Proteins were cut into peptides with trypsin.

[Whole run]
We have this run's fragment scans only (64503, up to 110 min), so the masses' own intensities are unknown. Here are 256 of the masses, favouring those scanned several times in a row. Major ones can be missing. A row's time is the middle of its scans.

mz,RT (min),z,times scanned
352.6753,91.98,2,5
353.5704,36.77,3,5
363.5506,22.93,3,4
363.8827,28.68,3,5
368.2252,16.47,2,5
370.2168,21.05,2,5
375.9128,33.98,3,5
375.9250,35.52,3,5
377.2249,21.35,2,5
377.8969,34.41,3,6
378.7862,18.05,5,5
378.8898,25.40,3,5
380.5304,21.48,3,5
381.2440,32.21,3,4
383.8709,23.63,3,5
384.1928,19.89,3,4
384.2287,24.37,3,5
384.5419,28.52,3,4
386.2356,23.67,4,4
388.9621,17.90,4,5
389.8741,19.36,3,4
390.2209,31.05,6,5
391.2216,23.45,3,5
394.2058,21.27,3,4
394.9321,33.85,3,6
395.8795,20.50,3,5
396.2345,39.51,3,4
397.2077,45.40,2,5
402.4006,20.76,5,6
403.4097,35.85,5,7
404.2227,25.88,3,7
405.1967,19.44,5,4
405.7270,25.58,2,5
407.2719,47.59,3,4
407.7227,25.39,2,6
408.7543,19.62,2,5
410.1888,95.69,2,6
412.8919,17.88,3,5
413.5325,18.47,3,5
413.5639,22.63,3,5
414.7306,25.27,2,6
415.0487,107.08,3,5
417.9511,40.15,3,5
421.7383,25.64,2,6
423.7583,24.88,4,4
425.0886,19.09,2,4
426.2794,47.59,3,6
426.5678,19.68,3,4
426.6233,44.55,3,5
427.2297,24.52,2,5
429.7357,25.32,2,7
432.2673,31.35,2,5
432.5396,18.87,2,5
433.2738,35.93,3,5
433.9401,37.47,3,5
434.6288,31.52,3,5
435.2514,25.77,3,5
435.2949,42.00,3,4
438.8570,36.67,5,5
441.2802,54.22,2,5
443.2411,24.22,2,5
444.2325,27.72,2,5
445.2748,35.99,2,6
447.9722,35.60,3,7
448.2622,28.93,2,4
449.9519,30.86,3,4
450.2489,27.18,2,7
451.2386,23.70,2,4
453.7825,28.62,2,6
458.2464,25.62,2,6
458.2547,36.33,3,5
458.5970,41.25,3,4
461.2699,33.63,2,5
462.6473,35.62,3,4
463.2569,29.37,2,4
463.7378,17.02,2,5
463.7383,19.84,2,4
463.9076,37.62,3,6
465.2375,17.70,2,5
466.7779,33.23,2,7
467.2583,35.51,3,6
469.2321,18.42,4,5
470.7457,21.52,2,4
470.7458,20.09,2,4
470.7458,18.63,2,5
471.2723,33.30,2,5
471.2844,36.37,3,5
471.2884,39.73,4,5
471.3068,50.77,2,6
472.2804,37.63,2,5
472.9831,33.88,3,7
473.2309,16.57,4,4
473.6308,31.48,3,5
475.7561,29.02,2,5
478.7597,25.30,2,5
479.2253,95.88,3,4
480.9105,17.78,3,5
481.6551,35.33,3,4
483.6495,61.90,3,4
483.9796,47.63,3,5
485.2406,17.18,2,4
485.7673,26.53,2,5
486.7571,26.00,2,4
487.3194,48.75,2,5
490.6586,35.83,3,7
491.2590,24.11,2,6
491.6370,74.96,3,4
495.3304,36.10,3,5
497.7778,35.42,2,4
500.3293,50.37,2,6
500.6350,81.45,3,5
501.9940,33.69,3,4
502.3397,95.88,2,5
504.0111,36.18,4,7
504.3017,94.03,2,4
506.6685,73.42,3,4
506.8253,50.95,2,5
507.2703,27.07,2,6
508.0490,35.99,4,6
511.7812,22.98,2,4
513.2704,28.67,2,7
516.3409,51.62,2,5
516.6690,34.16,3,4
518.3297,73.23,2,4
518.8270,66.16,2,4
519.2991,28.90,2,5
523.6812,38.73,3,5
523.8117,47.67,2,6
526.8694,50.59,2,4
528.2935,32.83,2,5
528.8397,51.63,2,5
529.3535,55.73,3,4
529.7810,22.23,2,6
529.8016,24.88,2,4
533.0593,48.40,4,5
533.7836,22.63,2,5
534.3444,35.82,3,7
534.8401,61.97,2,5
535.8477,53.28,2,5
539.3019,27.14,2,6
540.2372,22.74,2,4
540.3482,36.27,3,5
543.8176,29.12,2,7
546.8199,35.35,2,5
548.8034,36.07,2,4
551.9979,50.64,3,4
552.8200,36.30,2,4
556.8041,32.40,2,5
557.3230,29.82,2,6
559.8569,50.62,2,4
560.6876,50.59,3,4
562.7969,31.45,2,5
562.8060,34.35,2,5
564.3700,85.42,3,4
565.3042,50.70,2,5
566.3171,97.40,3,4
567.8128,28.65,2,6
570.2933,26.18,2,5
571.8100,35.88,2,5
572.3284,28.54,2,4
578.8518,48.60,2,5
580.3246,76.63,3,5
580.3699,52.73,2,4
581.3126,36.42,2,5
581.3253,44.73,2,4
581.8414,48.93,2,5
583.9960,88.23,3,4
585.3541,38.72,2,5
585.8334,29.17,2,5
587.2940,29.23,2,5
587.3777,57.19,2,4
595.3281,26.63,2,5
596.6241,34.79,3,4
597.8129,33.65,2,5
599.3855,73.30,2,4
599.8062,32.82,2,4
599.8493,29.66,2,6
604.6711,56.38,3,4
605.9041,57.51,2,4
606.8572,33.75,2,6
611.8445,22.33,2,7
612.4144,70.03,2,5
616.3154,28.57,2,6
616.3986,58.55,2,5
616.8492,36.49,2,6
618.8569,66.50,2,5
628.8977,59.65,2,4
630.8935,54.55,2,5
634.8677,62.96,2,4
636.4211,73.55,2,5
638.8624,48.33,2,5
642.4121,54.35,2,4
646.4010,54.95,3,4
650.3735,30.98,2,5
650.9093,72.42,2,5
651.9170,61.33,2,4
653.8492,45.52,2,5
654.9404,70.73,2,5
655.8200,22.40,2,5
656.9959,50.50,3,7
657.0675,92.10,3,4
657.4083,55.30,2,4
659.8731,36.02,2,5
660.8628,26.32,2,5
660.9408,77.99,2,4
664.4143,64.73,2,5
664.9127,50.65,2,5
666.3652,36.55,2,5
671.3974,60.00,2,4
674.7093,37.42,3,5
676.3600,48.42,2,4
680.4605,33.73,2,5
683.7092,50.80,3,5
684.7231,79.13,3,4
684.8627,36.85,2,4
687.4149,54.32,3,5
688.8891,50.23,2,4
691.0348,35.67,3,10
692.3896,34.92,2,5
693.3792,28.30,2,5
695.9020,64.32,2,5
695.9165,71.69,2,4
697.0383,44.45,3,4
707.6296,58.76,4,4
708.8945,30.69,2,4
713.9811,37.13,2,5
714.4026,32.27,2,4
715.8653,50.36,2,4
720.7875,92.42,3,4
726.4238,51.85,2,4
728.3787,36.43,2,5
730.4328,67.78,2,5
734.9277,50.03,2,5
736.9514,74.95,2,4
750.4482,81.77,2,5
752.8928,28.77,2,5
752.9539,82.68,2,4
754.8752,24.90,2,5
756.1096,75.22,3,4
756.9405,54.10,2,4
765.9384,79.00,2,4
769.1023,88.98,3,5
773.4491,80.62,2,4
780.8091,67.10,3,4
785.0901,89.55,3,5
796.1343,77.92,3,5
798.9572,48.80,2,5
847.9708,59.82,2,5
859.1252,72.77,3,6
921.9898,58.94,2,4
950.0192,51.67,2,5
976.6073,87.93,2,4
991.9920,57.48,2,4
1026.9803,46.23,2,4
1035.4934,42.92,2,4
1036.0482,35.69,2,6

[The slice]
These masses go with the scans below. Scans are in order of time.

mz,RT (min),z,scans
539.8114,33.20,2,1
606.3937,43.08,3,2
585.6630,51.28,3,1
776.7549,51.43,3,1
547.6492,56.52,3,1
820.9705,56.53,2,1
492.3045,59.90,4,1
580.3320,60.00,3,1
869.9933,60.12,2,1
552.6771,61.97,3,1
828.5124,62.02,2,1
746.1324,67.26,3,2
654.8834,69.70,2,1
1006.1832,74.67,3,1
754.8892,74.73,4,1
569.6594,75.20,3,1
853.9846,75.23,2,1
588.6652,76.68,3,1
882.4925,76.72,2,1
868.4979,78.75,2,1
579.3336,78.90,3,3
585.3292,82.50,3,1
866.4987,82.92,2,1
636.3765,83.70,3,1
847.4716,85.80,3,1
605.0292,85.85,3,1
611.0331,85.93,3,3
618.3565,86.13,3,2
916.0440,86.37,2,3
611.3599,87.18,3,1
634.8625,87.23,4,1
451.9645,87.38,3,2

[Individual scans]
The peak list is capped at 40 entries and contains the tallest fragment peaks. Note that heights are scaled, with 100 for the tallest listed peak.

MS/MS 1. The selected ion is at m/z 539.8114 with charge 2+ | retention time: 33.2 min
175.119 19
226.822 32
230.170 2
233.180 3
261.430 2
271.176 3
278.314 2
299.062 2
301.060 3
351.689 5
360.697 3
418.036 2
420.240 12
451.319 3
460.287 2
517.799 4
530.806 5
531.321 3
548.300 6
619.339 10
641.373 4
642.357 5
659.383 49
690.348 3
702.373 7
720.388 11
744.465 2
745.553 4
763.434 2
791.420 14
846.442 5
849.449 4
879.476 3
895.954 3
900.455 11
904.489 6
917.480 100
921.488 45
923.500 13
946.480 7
Fragment ions: y1 (175.119), y4 (460.287), y5 (531.321), y6 (659.383), b1 (420.240), b2 (548.300), b3 (619.339), b4 (720.388), b5 (791.420), y2-NH3 (271.176), y6-H2O (641.373), y6-NH3 (642.357), b4-H2O (702.373), precursor-H2O++ (530.806)
Candidate peptides:
1) [TMTpro]-DQATALR 0.99

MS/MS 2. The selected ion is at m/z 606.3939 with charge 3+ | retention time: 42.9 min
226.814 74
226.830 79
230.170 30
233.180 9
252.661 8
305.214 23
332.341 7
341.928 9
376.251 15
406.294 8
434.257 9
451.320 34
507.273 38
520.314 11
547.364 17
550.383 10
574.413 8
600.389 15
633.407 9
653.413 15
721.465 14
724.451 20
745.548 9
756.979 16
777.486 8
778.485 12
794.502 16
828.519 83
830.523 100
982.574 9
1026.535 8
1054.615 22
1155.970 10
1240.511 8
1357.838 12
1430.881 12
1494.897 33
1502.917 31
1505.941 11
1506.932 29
Fragment ions: none
Candidate peptides: no confident match

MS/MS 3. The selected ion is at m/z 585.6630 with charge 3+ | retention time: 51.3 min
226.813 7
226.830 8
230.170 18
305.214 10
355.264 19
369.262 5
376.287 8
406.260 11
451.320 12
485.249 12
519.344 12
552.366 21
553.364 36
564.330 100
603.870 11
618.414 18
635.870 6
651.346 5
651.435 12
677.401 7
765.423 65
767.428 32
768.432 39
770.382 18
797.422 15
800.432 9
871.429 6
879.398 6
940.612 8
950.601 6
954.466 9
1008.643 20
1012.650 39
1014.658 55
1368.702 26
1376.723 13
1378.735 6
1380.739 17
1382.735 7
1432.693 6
Fragment ions: y3 (485.249), y6 (770.382), y7 (871.429), b1++ (369.262), b6++ (635.870), y8-CH4SO (954.466), precursor-CH4SO+++ (564.330), whole tag (305.214)
Candidate peptides:
1) [TMTpro]-K[TMTpro]M[Oxidation]TVGEFYR 0.90

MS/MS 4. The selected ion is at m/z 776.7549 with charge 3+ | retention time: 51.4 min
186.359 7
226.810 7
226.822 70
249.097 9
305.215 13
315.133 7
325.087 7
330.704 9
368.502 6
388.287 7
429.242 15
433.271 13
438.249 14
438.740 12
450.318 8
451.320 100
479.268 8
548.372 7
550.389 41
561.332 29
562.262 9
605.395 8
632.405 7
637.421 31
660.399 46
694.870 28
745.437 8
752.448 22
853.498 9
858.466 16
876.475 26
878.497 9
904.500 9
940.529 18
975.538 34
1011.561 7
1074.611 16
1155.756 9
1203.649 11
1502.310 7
Fragment ions: y1 (451.320), y2 (550.389), y3 (637.421), y4 (752.448), y5 (853.498), y6 (940.529), y7 (1011.561), b1 (433.271), b2 (561.332), b3 (660.399), b5 (876.475), b6 (975.538), b7 (1074.611), b8 (1203.649), b5-H2O (858.466), a3 (632.405), whole tag (305.215)
Candidate peptides:
1) [TMTpro]-QQVN[Deamidated]TVVENASTDSVK[TMTpro] 0.95

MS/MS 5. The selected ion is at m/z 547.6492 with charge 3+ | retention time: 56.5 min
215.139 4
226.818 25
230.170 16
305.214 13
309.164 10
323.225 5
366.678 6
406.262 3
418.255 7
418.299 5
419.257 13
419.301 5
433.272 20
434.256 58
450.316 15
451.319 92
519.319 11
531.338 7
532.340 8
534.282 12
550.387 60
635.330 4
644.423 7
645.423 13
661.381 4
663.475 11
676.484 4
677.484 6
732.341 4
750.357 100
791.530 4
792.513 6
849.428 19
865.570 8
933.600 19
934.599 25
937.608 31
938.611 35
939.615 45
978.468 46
Fragment ions: y1 (451.319), y2 (550.387), y3 (663.475), y4 (792.513), b1 (419.257), b2 (534.282), b3 (635.330), b4 (750.357), b5 (849.428), b6 (978.468), b4-H2O (732.341), whole tag (305.214)
Candidate peptides:
1) [TMTpro]-NDTDVEIVK[TMTpro] 0.99

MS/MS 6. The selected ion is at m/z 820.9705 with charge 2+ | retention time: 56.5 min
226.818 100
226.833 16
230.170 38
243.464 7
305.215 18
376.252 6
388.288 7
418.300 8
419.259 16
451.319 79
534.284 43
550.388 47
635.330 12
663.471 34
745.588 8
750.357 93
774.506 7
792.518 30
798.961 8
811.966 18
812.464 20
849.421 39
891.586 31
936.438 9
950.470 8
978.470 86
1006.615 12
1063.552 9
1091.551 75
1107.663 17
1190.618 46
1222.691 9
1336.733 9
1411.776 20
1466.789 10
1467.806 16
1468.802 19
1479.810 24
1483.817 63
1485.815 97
Same neutral mass as scan 5, in a different charge state and at about the same time. The peaks in common include scan 5's b3, b4, b5, b6, y1, y2, y3 and y4.
Fragment ions: y1 (451.319), y2 (550.388), y3 (663.471), y4 (792.518), y5 (891.586), y6 (1006.615), y7 (1107.663), y8 (1222.691), b1 (419.259), b2 (534.284), b3 (635.330), b4 (750.357), b5 (849.421), b6 (978.470), b7 (1091.551), b8 (1190.618), y4-H2O (774.506), a6 (950.470), a7 (1063.552), precursor-H2O++ (811.966), precursor-NH3++ (812.464), whole tag (305.215)
Candidate peptides:
1) [TMTpro]-NDTDVEIVK[TMTpro] 0.99

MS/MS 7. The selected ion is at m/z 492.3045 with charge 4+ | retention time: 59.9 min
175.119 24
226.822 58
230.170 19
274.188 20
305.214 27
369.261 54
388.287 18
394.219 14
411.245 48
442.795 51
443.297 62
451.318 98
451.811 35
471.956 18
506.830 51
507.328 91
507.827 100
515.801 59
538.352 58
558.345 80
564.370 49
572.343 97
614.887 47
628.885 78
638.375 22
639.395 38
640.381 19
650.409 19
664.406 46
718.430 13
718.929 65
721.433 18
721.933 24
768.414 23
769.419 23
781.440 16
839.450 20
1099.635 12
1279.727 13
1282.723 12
Fragment ions: y1 (451.318), y2 (538.352), y3 (639.395), b7++ (515.801), b8++ (572.343), b9++ (628.885), b10++ (664.406), whole tag (305.214)
Candidate peptides:
1) [TMTpro]-NTIRPGSLLATSK[TMTpro] 0.99

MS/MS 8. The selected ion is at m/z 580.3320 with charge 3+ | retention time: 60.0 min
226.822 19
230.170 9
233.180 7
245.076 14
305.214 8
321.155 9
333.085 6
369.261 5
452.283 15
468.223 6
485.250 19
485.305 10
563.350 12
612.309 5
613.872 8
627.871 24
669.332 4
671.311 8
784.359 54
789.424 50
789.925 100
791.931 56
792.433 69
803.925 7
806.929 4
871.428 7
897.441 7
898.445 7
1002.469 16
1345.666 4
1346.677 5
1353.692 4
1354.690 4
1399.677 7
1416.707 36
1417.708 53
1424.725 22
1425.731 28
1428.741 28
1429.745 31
Relative to scan 3, the neutral mass is about 15.99 Da lighter. Shared peaks include scan 3's b1++, y3 and y7. Shifted by that mass, divided by the ion's charge: scan 3's b6++ to 627.871.
Fragment ions: y3 (485.250), y5 (671.311), y7 (871.428), y8 (1002.469), b1++ (369.261), b3++ (485.305), b5++ (563.350), b6++ (627.871), y2-NH3 (321.155), y3-NH3 (468.223), whole tag (305.214)
Candidate peptides:
1) [TMTpro]-K[TMTpro]MTVGEFYR 0.90

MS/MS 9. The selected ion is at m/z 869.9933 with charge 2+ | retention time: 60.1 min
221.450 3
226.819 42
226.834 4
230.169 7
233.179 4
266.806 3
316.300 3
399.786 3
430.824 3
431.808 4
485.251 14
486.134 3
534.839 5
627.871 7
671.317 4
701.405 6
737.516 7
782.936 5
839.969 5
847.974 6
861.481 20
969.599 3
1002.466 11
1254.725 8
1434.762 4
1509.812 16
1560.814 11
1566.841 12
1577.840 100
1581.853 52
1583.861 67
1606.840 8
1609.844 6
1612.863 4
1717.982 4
Same neutral mass as scan 8, at another charge and at about the same time. The peaks in common include scan 8's b6++, y3, y5 and y8.
Fragment ions: y3 (485.251), y5 (671.317), y8 (1002.466), b1 (737.516), b3 (969.599), b4++ (534.839), b6 (1254.725), b6++ (627.871), b7++ (701.405), b8++ (782.936), precursor-NH3++ (861.481)
Candidate peptides:
1) [TMTpro]-K[TMTpro]MTVGEFYR 0.99

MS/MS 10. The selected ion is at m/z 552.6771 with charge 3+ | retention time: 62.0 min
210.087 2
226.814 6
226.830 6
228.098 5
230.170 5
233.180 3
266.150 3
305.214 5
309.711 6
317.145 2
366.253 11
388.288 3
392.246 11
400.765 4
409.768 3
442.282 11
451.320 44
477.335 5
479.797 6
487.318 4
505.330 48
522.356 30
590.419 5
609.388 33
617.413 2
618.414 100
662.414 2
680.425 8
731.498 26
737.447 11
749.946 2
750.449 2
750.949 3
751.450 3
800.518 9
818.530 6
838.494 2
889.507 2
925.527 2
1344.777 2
Fragment ions: y1 (451.320), y2 (522.356), y3 (609.388), y4 (680.425), y5 (737.447), y6 (838.494), y7 (925.527), b1 (392.246), b2 (505.330), b3 (618.414), b4 (731.498), b5 (818.530), y4-H2O (662.414), b2-H2O (487.318), b5-H2O (800.518), a2 (477.335), a3 (590.419), STGA internal (317.145), whole tag (305.214)
Candidate peptides:
1) [TMTpro]-SIIISTGASAK[TMTpro] 0.99

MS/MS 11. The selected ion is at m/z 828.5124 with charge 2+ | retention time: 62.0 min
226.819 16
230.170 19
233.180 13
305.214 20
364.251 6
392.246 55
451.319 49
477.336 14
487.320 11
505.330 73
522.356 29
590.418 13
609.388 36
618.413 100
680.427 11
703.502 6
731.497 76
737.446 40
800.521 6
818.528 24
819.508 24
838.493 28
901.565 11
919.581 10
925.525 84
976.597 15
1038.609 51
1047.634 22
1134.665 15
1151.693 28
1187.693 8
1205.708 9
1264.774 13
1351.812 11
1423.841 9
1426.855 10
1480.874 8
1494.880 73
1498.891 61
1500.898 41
Same neutral mass as scan 10, at another charge and at about the same time. The peaks in common include scan 10's b5, y1, y2, y3, y4, y5, y6 and y7.
Fragment ions: y1 (451.319), y2 (522.356), y3 (609.388), y4 (680.427), y5 (737.446), y6 (838.493), y7 (925.525), y8 (1038.609), y9 (1151.693), y10 (1264.774), b1 (392.246), b2 (505.330), b3 (618.413), b4 (731.497), b5 (818.528), b6 (919.581), b7 (976.597), b8 (1047.634), b9 (1134.665), b10 (1205.708), b2-H2O (487.320), b5-H2O (800.521), b6-H2O (901.565), b10-H2O (1187.693), a1 (364.251), a2 (477.336), a3 (590.418), a4 (703.502), precursor-H2O++ (819.508), whole tag (305.214)
Candidate peptides:
1) [TMTpro]-SIIISTGASAK[TMTpro] 0.99

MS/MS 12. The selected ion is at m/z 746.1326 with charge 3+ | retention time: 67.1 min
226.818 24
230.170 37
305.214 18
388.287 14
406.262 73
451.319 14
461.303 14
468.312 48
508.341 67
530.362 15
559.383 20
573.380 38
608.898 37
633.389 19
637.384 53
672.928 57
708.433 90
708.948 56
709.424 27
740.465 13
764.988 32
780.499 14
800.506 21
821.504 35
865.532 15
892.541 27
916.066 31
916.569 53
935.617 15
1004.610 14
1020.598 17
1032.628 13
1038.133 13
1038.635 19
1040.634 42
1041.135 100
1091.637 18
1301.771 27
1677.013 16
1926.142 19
Fragment ions: y1 (451.319), y2 (508.341), y3 (637.384), y5 (821.504), y6 (892.541), y7 (1020.598), y8 (1091.637), y10 (1301.771), y12++ (916.066), b1 (406.262), b3 (935.617), b3++ (468.312), b5++ (573.380), b6++ (608.898), b7++ (672.928), b9++ (764.988), b10++ (800.506), PK[TMTpro] internal (530.362), whole tag (305.214), y12++ isotope (916.569)
Candidate peptides:
1) [TMTpro]-TPK[TMTpro]PIAQALAEGK[TMTpro] 0.99

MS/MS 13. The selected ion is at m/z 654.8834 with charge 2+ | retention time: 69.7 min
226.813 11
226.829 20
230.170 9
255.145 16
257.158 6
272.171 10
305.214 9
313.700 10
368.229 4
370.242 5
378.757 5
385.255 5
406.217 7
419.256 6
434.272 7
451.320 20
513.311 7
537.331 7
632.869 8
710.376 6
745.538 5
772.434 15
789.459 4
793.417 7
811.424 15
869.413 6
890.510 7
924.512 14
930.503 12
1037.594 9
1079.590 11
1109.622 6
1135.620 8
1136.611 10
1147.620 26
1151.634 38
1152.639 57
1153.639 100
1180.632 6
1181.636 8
Fragment ions: y2 (272.171), y3 (385.255), y6 (789.459), y7 (890.510), b1 (419.256), b3 (710.376), b4 (811.424), b5 (924.512), b6 (1037.594), y2-NH3 (255.145), y3-NH3 (368.229), y6-NH3 (772.434), b4-H2O (793.417), whole tag (305.214)
Candidate peptides:
1) [TMTpro]-NTW[Trp->Kynurenin]TLLPR 0.90

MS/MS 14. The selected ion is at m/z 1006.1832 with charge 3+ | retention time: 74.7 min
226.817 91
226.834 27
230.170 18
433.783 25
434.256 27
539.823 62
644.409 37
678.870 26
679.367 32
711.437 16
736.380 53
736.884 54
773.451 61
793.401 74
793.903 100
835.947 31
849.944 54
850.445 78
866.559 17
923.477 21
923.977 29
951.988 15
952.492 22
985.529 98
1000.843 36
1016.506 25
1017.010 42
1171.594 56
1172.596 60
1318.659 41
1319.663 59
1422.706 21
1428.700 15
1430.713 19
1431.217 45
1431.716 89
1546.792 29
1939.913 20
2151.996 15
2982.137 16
Fragment ions: y6 (644.409), y7 (773.451), y9 (985.529), y11 (1171.594), y12 (1318.659), b1 (434.256), b2 (866.559), b2++ (433.783), b4++ (539.823), b6++ (678.870), b7++ (736.380), b8++ (793.401), b9++ (849.944), b10++ (923.477), b11++ (951.988), b12++ (1016.506), b6++ isotope (679.367), b7++ isotope (736.884), b8++ isotope (793.903), b9++ isotope (850.445), b10++ isotope (923.977), b11++ isotope (952.492), b12++ isotope (1017.010), y11 isotope (1172.596), y12 isotope (1319.663)
Candidate peptides:
1) [TMTpro]-EK[TMTpro]PDYDDNLFGEPDEGIVISR 0.99

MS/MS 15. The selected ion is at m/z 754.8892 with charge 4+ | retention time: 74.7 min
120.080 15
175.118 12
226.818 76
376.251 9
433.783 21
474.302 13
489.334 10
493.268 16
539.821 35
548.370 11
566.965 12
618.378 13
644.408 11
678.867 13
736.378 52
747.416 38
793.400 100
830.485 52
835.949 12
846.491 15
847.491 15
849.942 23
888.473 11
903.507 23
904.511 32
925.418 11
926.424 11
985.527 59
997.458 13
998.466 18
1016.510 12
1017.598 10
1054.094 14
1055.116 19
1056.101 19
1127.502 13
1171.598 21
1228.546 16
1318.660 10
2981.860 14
The same neutral mass as scan 14, at another charge and at about the same time. The peaks in common include that scan's b7++, b8++, b9++, b12++, y6, y9, y11 and y12.
Fragment ions: y1 (175.118), y4 (474.302), y6 (644.408), y8 (888.473), y9 (985.527), y9++ (493.268), y11 (1171.598), y12 (1318.660), b2++ (433.783), b4++ (539.821), b6++ (678.867), b7++ (736.378), b8++ (793.400), b9++ (849.942), b12++ (1016.510), imm F (120.080)
Candidate peptides:
1) [TMTpro]-EK[TMTpro]PDYDDNLFGEPDEGIVISR 0.98

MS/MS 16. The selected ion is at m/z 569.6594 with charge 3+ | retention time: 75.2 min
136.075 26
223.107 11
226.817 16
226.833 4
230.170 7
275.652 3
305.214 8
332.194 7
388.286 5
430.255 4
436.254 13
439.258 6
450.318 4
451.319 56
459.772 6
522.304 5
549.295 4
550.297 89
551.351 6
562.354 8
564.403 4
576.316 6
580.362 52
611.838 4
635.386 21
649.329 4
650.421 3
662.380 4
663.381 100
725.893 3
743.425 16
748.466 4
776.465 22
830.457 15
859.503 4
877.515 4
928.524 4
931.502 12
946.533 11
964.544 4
Fragment ions: y1 (451.319), y2 (580.362), y3 (743.425), y4 (830.457), y5 (931.502), b1 (436.254), b2 (550.297), b3 (663.381), b4 (776.465), b5 (877.515), b6 (964.544), y2-H2O (562.354), b5-H2O (859.503), b6-H2O (946.533), a2 (522.304), a3 (635.386), a4 (748.466), imm Y (136.075), whole tag (305.214)
Candidate peptides:
1) [TMTpro]-MNLLTSYEK[TMTpro] 0.99

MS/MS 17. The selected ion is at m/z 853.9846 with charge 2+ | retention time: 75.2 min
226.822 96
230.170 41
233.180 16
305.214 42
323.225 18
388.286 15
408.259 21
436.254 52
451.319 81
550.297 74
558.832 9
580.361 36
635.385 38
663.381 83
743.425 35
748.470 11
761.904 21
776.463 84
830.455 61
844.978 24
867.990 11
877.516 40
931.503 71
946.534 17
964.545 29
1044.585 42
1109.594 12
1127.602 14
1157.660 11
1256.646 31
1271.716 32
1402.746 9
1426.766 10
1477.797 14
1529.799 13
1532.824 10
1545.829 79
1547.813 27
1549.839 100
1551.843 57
The same neutral mass as scan 16, in a different charge state and at about the same time. Recurring here: scan 16's b4, b5, b6, y1, y2, y3, y4 and y5.
Fragment ions: y1 (451.319), y2 (580.361), y3 (743.425), y4 (830.455), y5 (931.503), y6 (1044.585), y7 (1157.660), y8 (1271.716), b1 (436.254), b2 (550.297), b3 (663.381), b4 (776.463), b5 (877.516), b6 (964.545), b7 (1127.602), b8 (1256.646), b6-H2O (946.534), b7-H2O (1109.594), a1 (408.259), a3 (635.385), a4 (748.470), precursor-H2O++ (844.978), whole tag (305.214)
Candidate peptides:
1) [TMTpro]-MNLLTSYEK[TMTpro] 0.99

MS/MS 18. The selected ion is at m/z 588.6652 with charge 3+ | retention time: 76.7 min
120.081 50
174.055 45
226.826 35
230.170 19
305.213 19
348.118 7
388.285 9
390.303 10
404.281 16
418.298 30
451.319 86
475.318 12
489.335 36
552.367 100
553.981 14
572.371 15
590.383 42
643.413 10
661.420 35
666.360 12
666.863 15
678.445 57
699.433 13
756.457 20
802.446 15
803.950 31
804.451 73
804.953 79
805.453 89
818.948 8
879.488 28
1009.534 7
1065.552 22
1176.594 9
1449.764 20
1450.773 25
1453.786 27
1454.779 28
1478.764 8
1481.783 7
Fragment ions: y1 (451.319), y2 (552.367), y3 (699.433), y4 (756.457), b1 (418.298), b2 (489.335), b3 (590.383), b4 (661.420), b5 (879.488), b7 (1065.552), b3-H2O (572.371), b4-H2O (643.413), a1 (390.303), W[Dioxidation]E internal (348.118), imm F (120.081), whole tag (305.213)
Candidate peptides:
1) [TMTpro]-LATAW[Dioxidation]EGFTK[TMTpro] 0.90

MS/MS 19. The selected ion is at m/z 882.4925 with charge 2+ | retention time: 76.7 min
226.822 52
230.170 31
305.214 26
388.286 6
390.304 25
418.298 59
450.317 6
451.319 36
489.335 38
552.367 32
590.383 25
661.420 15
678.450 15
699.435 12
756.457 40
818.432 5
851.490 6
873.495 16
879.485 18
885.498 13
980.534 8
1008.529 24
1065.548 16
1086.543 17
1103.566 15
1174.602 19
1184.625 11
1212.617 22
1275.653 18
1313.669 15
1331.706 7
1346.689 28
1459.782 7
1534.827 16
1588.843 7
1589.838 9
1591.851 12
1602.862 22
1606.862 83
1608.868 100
The same neutral mass as scan 18, in a different charge state and at about the same time. The peaks in common include scan 18's b3, b4, b5, b7, y1, y2, y3 and y4.
Fragment ions: y1 (451.319), y2 (552.367), y3 (699.435), y4 (756.457), y5 (885.498), y6 (1103.566), y7 (1174.602), y8 (1275.653), y9 (1346.689), b1 (418.298), b2 (489.335), b3 (590.383), b4 (661.420), b5 (879.485), b6 (1008.529), b7 (1065.548), b8 (1212.617), b9 (1313.669), y6-NH3 (1086.543), a1 (390.304), a5 (851.490), a6 (980.534), a8 (1184.625), precursor-H2O++ (873.495), whole tag (305.214)
Candidate peptides:
1) [TMTpro]-LATAW[Dioxidation]EGFTK[TMTpro] 0.90

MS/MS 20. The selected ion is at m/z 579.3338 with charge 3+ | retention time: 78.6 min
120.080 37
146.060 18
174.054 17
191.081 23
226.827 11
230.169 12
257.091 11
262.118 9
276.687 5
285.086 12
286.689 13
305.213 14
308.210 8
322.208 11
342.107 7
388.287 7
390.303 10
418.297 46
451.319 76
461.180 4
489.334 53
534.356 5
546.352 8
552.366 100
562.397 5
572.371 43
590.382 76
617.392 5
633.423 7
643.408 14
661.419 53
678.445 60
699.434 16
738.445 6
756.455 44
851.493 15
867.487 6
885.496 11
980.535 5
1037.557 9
Against scan 19, this peptide measures about 27.99 Da lighter. Shared peaks include that scan's b2, b3, b4, y1, y2, y3, y4 and y5. Moved by the same mass: scan 19's b5 to 851.493, b6 to 980.535, b7 to 1037.557.
Fragment ions: y1 (451.319), y2 (552.366), y2++ (276.687), y3 (699.434), y4 (756.455), y5 (885.496), b1 (418.297), b2 (489.334), b3 (590.382), b4 (661.419), b5 (851.493), b6 (980.535), b7 (1037.557), y2-H2O (534.356), y4-H2O (738.445), y5-H2O (867.487), b3-H2O (572.371), b4-H2O (643.408), a1 (390.303), a4 (633.423), AW[Trp->Kynurenin] internal (262.118), imm F (120.080), whole tag (305.213)
Candidate peptides:
1) [TMTpro]-LATAW[Trp->Kynurenin]EGFTK[TMTpro] 0.90

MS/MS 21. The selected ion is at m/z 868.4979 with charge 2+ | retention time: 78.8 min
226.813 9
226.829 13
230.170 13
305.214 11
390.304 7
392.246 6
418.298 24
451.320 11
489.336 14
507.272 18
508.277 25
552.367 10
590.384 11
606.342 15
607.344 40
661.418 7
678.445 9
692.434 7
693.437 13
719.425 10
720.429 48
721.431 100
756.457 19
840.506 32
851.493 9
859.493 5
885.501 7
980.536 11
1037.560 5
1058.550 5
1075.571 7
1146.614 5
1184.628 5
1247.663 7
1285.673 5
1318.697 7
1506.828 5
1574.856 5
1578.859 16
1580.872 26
The same neutral mass as scan 20, at another charge and at about the same time. Shared peaks include that scan's b4, b5, b6, b7, y1, y2, y4 and y5.
Fragment ions: y1 (451.320), y2 (552.367), y4 (756.457), y5 (885.501), y6 (1075.571), y7 (1146.614), y8 (1247.663), y9 (1318.697), b1 (418.298), b2 (489.336), b3 (590.384), b4 (661.418), b5 (851.493), b6 (980.536), b7 (1037.560), b8 (1184.628), b9 (1285.673), y6-NH3 (1058.550), a1 (390.304), precursor-H2O++ (859.493), whole tag (305.214)
Candidate peptides:
1) [TMTpro]-LATAW[Trp->Kynurenin]EGFTK[TMTpro] 0.90

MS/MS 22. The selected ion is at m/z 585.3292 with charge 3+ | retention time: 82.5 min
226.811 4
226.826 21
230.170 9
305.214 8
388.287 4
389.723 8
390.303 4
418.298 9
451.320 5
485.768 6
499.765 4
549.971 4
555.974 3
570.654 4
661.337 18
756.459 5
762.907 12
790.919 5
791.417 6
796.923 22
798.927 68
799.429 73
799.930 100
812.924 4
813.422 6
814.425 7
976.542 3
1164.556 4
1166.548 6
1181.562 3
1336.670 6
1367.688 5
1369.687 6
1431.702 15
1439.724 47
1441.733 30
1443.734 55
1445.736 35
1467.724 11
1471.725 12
Fragment ions: none
Candidate peptides: unassigned

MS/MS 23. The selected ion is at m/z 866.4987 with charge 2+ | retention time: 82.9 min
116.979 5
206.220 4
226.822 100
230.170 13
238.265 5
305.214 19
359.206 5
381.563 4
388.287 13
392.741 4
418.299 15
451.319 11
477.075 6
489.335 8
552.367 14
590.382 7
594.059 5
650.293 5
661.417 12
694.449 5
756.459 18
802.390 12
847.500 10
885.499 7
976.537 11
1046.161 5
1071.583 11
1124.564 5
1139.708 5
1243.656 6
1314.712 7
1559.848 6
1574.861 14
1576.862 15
Against scan 20, the neutral mass is about 4.00 Da lighter. Shared peaks include that scan's b1, b2, b3, b4, y1, y2, y4 and y5. Shifted by that mass: scan 20's b5 to 847.500, b6 to 976.537.
Fragment ions: y1 (451.319), y2 (552.367), y4 (756.459), y5 (885.499), y6 (1071.583), y8 (1243.656), y9 (1314.712), b1 (418.299), b2 (489.335), b3 (590.382), b4 (661.417), b5 (847.500), b6 (976.537), whole tag (305.214)
Candidate peptides:
1) [TMTpro]-LATAWEGFTK[TMTpro] 0.99

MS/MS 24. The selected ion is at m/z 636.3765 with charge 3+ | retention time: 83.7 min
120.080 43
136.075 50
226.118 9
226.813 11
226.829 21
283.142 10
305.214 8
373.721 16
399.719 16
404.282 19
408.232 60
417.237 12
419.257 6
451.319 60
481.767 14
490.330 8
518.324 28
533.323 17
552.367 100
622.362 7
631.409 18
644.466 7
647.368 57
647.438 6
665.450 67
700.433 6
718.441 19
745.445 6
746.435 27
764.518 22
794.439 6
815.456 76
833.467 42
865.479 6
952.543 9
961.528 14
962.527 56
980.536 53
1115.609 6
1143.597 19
Fragment ions: y1 (451.319), y2 (552.367), y3 (665.450), y4 (764.518), b1 (404.282), b2 (533.323), b3 (647.368), b4 (746.435), b5 (833.467), b6 (980.536), b7 (1143.597), y3-H2O (647.438), y8-NH3++ (622.362), b5-H2O (815.456), b6-H2O (962.527), a6 (952.543), a7 (1115.609), imm F (120.080), imm Y (136.075), whole tag (305.214)
Candidate peptides:
1) [TMTpro]-VENVSFYVLTK[TMTpro] 0.99
Probably mixed in: [TMTpro]-GGVISPQPAFMQLVR, charge 3, m/z 635.36; its peaks: b2 (419.257), b3 (518.324), b4 (631.409), b5 (718.441), y8 (961.528)

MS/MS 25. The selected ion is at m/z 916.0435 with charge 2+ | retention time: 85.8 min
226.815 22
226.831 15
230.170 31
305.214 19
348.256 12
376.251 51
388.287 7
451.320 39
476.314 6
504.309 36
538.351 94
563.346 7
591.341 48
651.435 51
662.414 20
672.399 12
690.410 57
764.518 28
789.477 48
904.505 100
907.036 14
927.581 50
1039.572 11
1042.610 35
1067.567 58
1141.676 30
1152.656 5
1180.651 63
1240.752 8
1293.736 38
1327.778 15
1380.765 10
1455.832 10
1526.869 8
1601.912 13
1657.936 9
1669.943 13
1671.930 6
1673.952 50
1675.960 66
Fragment ions: y1 (451.320), y2 (538.351), y3 (651.435), y4 (764.518), y5 (927.581), y6 (1042.610), y7 (1141.676), y8 (1240.752), y9 (1327.778), y10 (1455.832), b1 (376.251), b2 (504.309), b3 (591.341), b4 (690.410), b5 (789.477), b6 (904.505), b7 (1067.567), b8 (1180.651), b9 (1293.736), b10 (1380.765), b4-H2O (672.399), a1 (348.256), a2 (476.314), a3 (563.346), a4 (662.414), a7 (1039.572), a8 (1152.656), precursor-H2O++ (907.036), whole tag (305.214)
Candidate peptides:
1) [TMTpro]-AQSVVDYLISK[TMTpro] 0.99

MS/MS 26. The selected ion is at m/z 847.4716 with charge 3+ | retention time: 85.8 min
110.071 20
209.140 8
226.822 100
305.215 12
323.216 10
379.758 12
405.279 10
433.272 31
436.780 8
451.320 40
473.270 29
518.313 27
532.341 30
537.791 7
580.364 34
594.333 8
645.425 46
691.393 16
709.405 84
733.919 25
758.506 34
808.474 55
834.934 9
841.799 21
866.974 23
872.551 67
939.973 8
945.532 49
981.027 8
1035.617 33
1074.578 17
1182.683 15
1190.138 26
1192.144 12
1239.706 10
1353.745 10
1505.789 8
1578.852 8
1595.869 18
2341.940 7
Fragment ions: y1 (451.320), y2 (580.364), y3 (709.405), y4 (808.474), y5 (945.532), y5++ (473.270), y6 (1074.578), y6++ (537.791), y7++ (594.333), y10 (1505.789), y11++ (834.934), b1 (433.272), b2 (532.341), b3 (645.425), b4 (758.506), b5 (872.551), b6 (1035.617), b7 (1182.683), b8 (1239.706), b9 (1353.745), b11 (1595.869), b12++ (866.974), b14++ (981.027), y3-H2O (691.393), y13-NH3++ (939.973), b11-NH3 (1578.852), a1 (405.279), precursor-NH3+++ (841.799), imm H (110.071), whole tag (305.215)
Candidate peptides:
1) [TMTpro]-QVLLNYFGNLEHVEEK[TMTpro] 0.99

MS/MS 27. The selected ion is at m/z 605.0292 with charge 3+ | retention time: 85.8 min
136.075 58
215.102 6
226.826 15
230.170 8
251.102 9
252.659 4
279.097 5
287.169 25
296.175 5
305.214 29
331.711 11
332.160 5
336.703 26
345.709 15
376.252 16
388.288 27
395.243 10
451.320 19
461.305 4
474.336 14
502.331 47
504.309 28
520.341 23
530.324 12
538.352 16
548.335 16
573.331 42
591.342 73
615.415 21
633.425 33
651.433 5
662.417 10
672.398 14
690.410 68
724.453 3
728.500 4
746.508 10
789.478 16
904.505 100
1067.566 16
Fragment ions: none
Candidate peptides: unknown

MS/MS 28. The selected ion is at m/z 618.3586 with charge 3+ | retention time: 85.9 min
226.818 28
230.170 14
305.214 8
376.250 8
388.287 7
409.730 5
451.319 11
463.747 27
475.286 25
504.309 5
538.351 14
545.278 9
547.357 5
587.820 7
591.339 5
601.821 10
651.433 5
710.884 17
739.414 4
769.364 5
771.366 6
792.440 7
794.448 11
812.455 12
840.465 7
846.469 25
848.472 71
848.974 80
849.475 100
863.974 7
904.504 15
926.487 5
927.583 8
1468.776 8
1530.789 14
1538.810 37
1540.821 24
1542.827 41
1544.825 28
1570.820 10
Fragment ions: y1 (451.319), y2 (538.351), y3 (651.433), y5 (927.583), y10++ (739.414), b1 (376.250), b2 (504.309), b3 (591.339), b6 (926.487), whole tag (305.214)
Candidate peptides:
1) [TMTpro]-AQSVVDYLISK[TMTpro] with a sodium ion in place of a proton (+21.982 Da) (unlocalised) 0.40

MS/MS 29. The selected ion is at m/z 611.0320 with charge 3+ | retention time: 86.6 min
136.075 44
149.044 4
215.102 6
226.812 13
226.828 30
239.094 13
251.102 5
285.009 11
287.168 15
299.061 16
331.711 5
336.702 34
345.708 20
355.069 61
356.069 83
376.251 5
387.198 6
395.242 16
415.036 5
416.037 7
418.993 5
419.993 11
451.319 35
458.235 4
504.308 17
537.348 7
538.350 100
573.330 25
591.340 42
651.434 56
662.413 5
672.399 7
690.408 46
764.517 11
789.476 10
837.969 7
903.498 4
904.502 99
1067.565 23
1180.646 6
Same neutral mass as scan 25, in a different charge state. Recurring here: scan 25's b5, b6, b7, b8, y1, y2, y3 and y4.
Fragment ions: y1 (451.319), y2 (538.350), y3 (651.434), y4 (764.517), b1 (376.251), b2 (504.308), b3 (591.340), b4 (690.408), b5 (789.476), b6 (904.502), b7 (1067.565), b8 (1180.646), b3-H2O (573.330), b4-H2O (672.399), a4 (662.413), VD internal (215.102), imm Y (136.075)
Candidate peptides:
1) [TMTpro]-AQSVVDYLISK[TMTpro] 0.99

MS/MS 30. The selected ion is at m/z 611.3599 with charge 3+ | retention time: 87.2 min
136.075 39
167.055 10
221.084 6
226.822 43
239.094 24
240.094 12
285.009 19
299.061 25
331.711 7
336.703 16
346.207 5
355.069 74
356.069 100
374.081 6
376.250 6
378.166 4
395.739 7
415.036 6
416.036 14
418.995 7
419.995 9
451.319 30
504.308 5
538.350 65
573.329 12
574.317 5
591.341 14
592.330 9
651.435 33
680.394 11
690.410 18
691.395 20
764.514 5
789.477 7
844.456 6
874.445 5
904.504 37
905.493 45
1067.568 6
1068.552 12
Fragment ions: none
Candidate peptides: no reliable match

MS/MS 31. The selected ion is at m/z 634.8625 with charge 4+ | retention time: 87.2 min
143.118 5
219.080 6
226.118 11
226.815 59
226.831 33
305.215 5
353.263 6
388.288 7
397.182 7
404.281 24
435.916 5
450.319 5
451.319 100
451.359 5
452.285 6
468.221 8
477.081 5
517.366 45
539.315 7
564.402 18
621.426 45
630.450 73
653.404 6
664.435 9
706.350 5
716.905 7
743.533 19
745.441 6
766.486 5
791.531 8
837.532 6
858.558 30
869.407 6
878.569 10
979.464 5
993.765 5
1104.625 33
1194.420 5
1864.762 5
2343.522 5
Fragment ions: y1 (451.319), y2 (564.402), y3 (621.426), y5 (791.531), y6 (878.569), y12++ (716.905), b1 (404.281), b2 (517.366), b3 (630.450), b4 (743.533), b5 (858.558), b7 (1104.625), PQ internal (226.118), PQGN internal (397.182), PQGNA internal (468.221), whole tag (305.215)
Candidate peptides:
1) [TMTpro]-VLLIDMDPQGNASSGLGIK[TMTpro] 0.99

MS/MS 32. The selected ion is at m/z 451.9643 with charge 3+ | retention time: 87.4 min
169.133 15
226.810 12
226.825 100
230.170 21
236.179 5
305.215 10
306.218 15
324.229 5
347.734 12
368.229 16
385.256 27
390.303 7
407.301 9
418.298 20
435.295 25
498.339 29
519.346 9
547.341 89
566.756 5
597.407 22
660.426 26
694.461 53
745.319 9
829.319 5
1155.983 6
Fragment ions: y3 (385.256), y4 (498.339), y5 (597.407), y6 (694.461), y6++ (347.734), b1 (418.298), b2 (547.341), b3 (660.426), y3-NH3 (368.229), a1 (390.303), a2 (519.346), LPL internal (324.229), whole tag (305.215)
Candidate peptides:
1) [TMTpro]-IEIPVLPLR 0.99

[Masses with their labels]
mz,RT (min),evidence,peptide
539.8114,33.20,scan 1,[TMTpro]-DQATALR
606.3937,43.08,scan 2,unassigned
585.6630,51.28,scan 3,[TMTpro]-K[TMTpro]M[Oxidation]TVGEFYR
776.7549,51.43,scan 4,[TMTpro]-QQVN[Deamidated]TVVENASTDSVK[TMTpro]
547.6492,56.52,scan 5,[TMTpro]-NDTDVEIVK[TMTpro]
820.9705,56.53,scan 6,[TMTpro]-NDTDVEIVK[TMTpro]
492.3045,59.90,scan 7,[TMTpro]-NTIRPGSLLATSK[TMTpro]
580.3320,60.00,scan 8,[TMTpro]-K[TMTpro]MTVGEFYR
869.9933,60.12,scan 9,[TMTpro]-K[TMTpro]MTVGEFYR
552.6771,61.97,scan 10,[TMTpro]-SIIISTGASAK[TMTpro]
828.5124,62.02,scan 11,[TMTpro]-SIIISTGASAK[TMTpro]
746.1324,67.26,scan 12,[TMTpro]-TPK[TMTpro]PIAQALAEGK[TMTpro]
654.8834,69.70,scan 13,[TMTpro]-NTW[Trp->Kynurenin]TLLPR
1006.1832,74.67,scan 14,[TMTpro]-EK[TMTpro]PDYDDNLFGEPDEGIVISR
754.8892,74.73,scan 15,[TMTpro]-EK[TMTpro]PDYDDNLFGEPDEGIVISR
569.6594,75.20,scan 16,[TMTpro]-MNLLTSYEK[TMTpro]
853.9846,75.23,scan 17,[TMTpro]-MNLLTSYEK[TMTpro]
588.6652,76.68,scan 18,[TMTpro]-LATAW[Dioxidation]EGFTK[TMTpro]
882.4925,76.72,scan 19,[TMTpro]-LATAW[Dioxidation]EGFTK[TMTpro]
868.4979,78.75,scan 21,[TMTpro]-LATAW[Trp->Kynurenin]EGFTK[TMTpro]
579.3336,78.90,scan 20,[TMTpro]-LATAW[Trp->Kynurenin]EGFTK[TMTpro]
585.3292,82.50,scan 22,unassigned
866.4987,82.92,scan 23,[TMTpro]-LATAWEGFTK[TMTpro]
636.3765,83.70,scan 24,[TMTpro]-VENVSFYVLTK[TMTpro]
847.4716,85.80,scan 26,[TMTpro]-QVLLNYFGNLEHVEEK[TMTpro]
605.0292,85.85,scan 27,unassigned
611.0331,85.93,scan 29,[TMTpro]-AQSVVDYLISK[TMTpro]
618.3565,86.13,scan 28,[TMTpro]-AQSVVDYLISK[TMTpro] with a sodium ion in place of a proton (+21.982 Da); the site is not settled (only a guess)
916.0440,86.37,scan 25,[TMTpro]-AQSVVDYLISK[TMTpro]
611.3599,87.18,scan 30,unassigned
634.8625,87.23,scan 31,[TMTpro]-VLLIDMDPQGNASSGLGIK[TMTpro]
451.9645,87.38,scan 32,[TMTpro]-IEIPVLPLR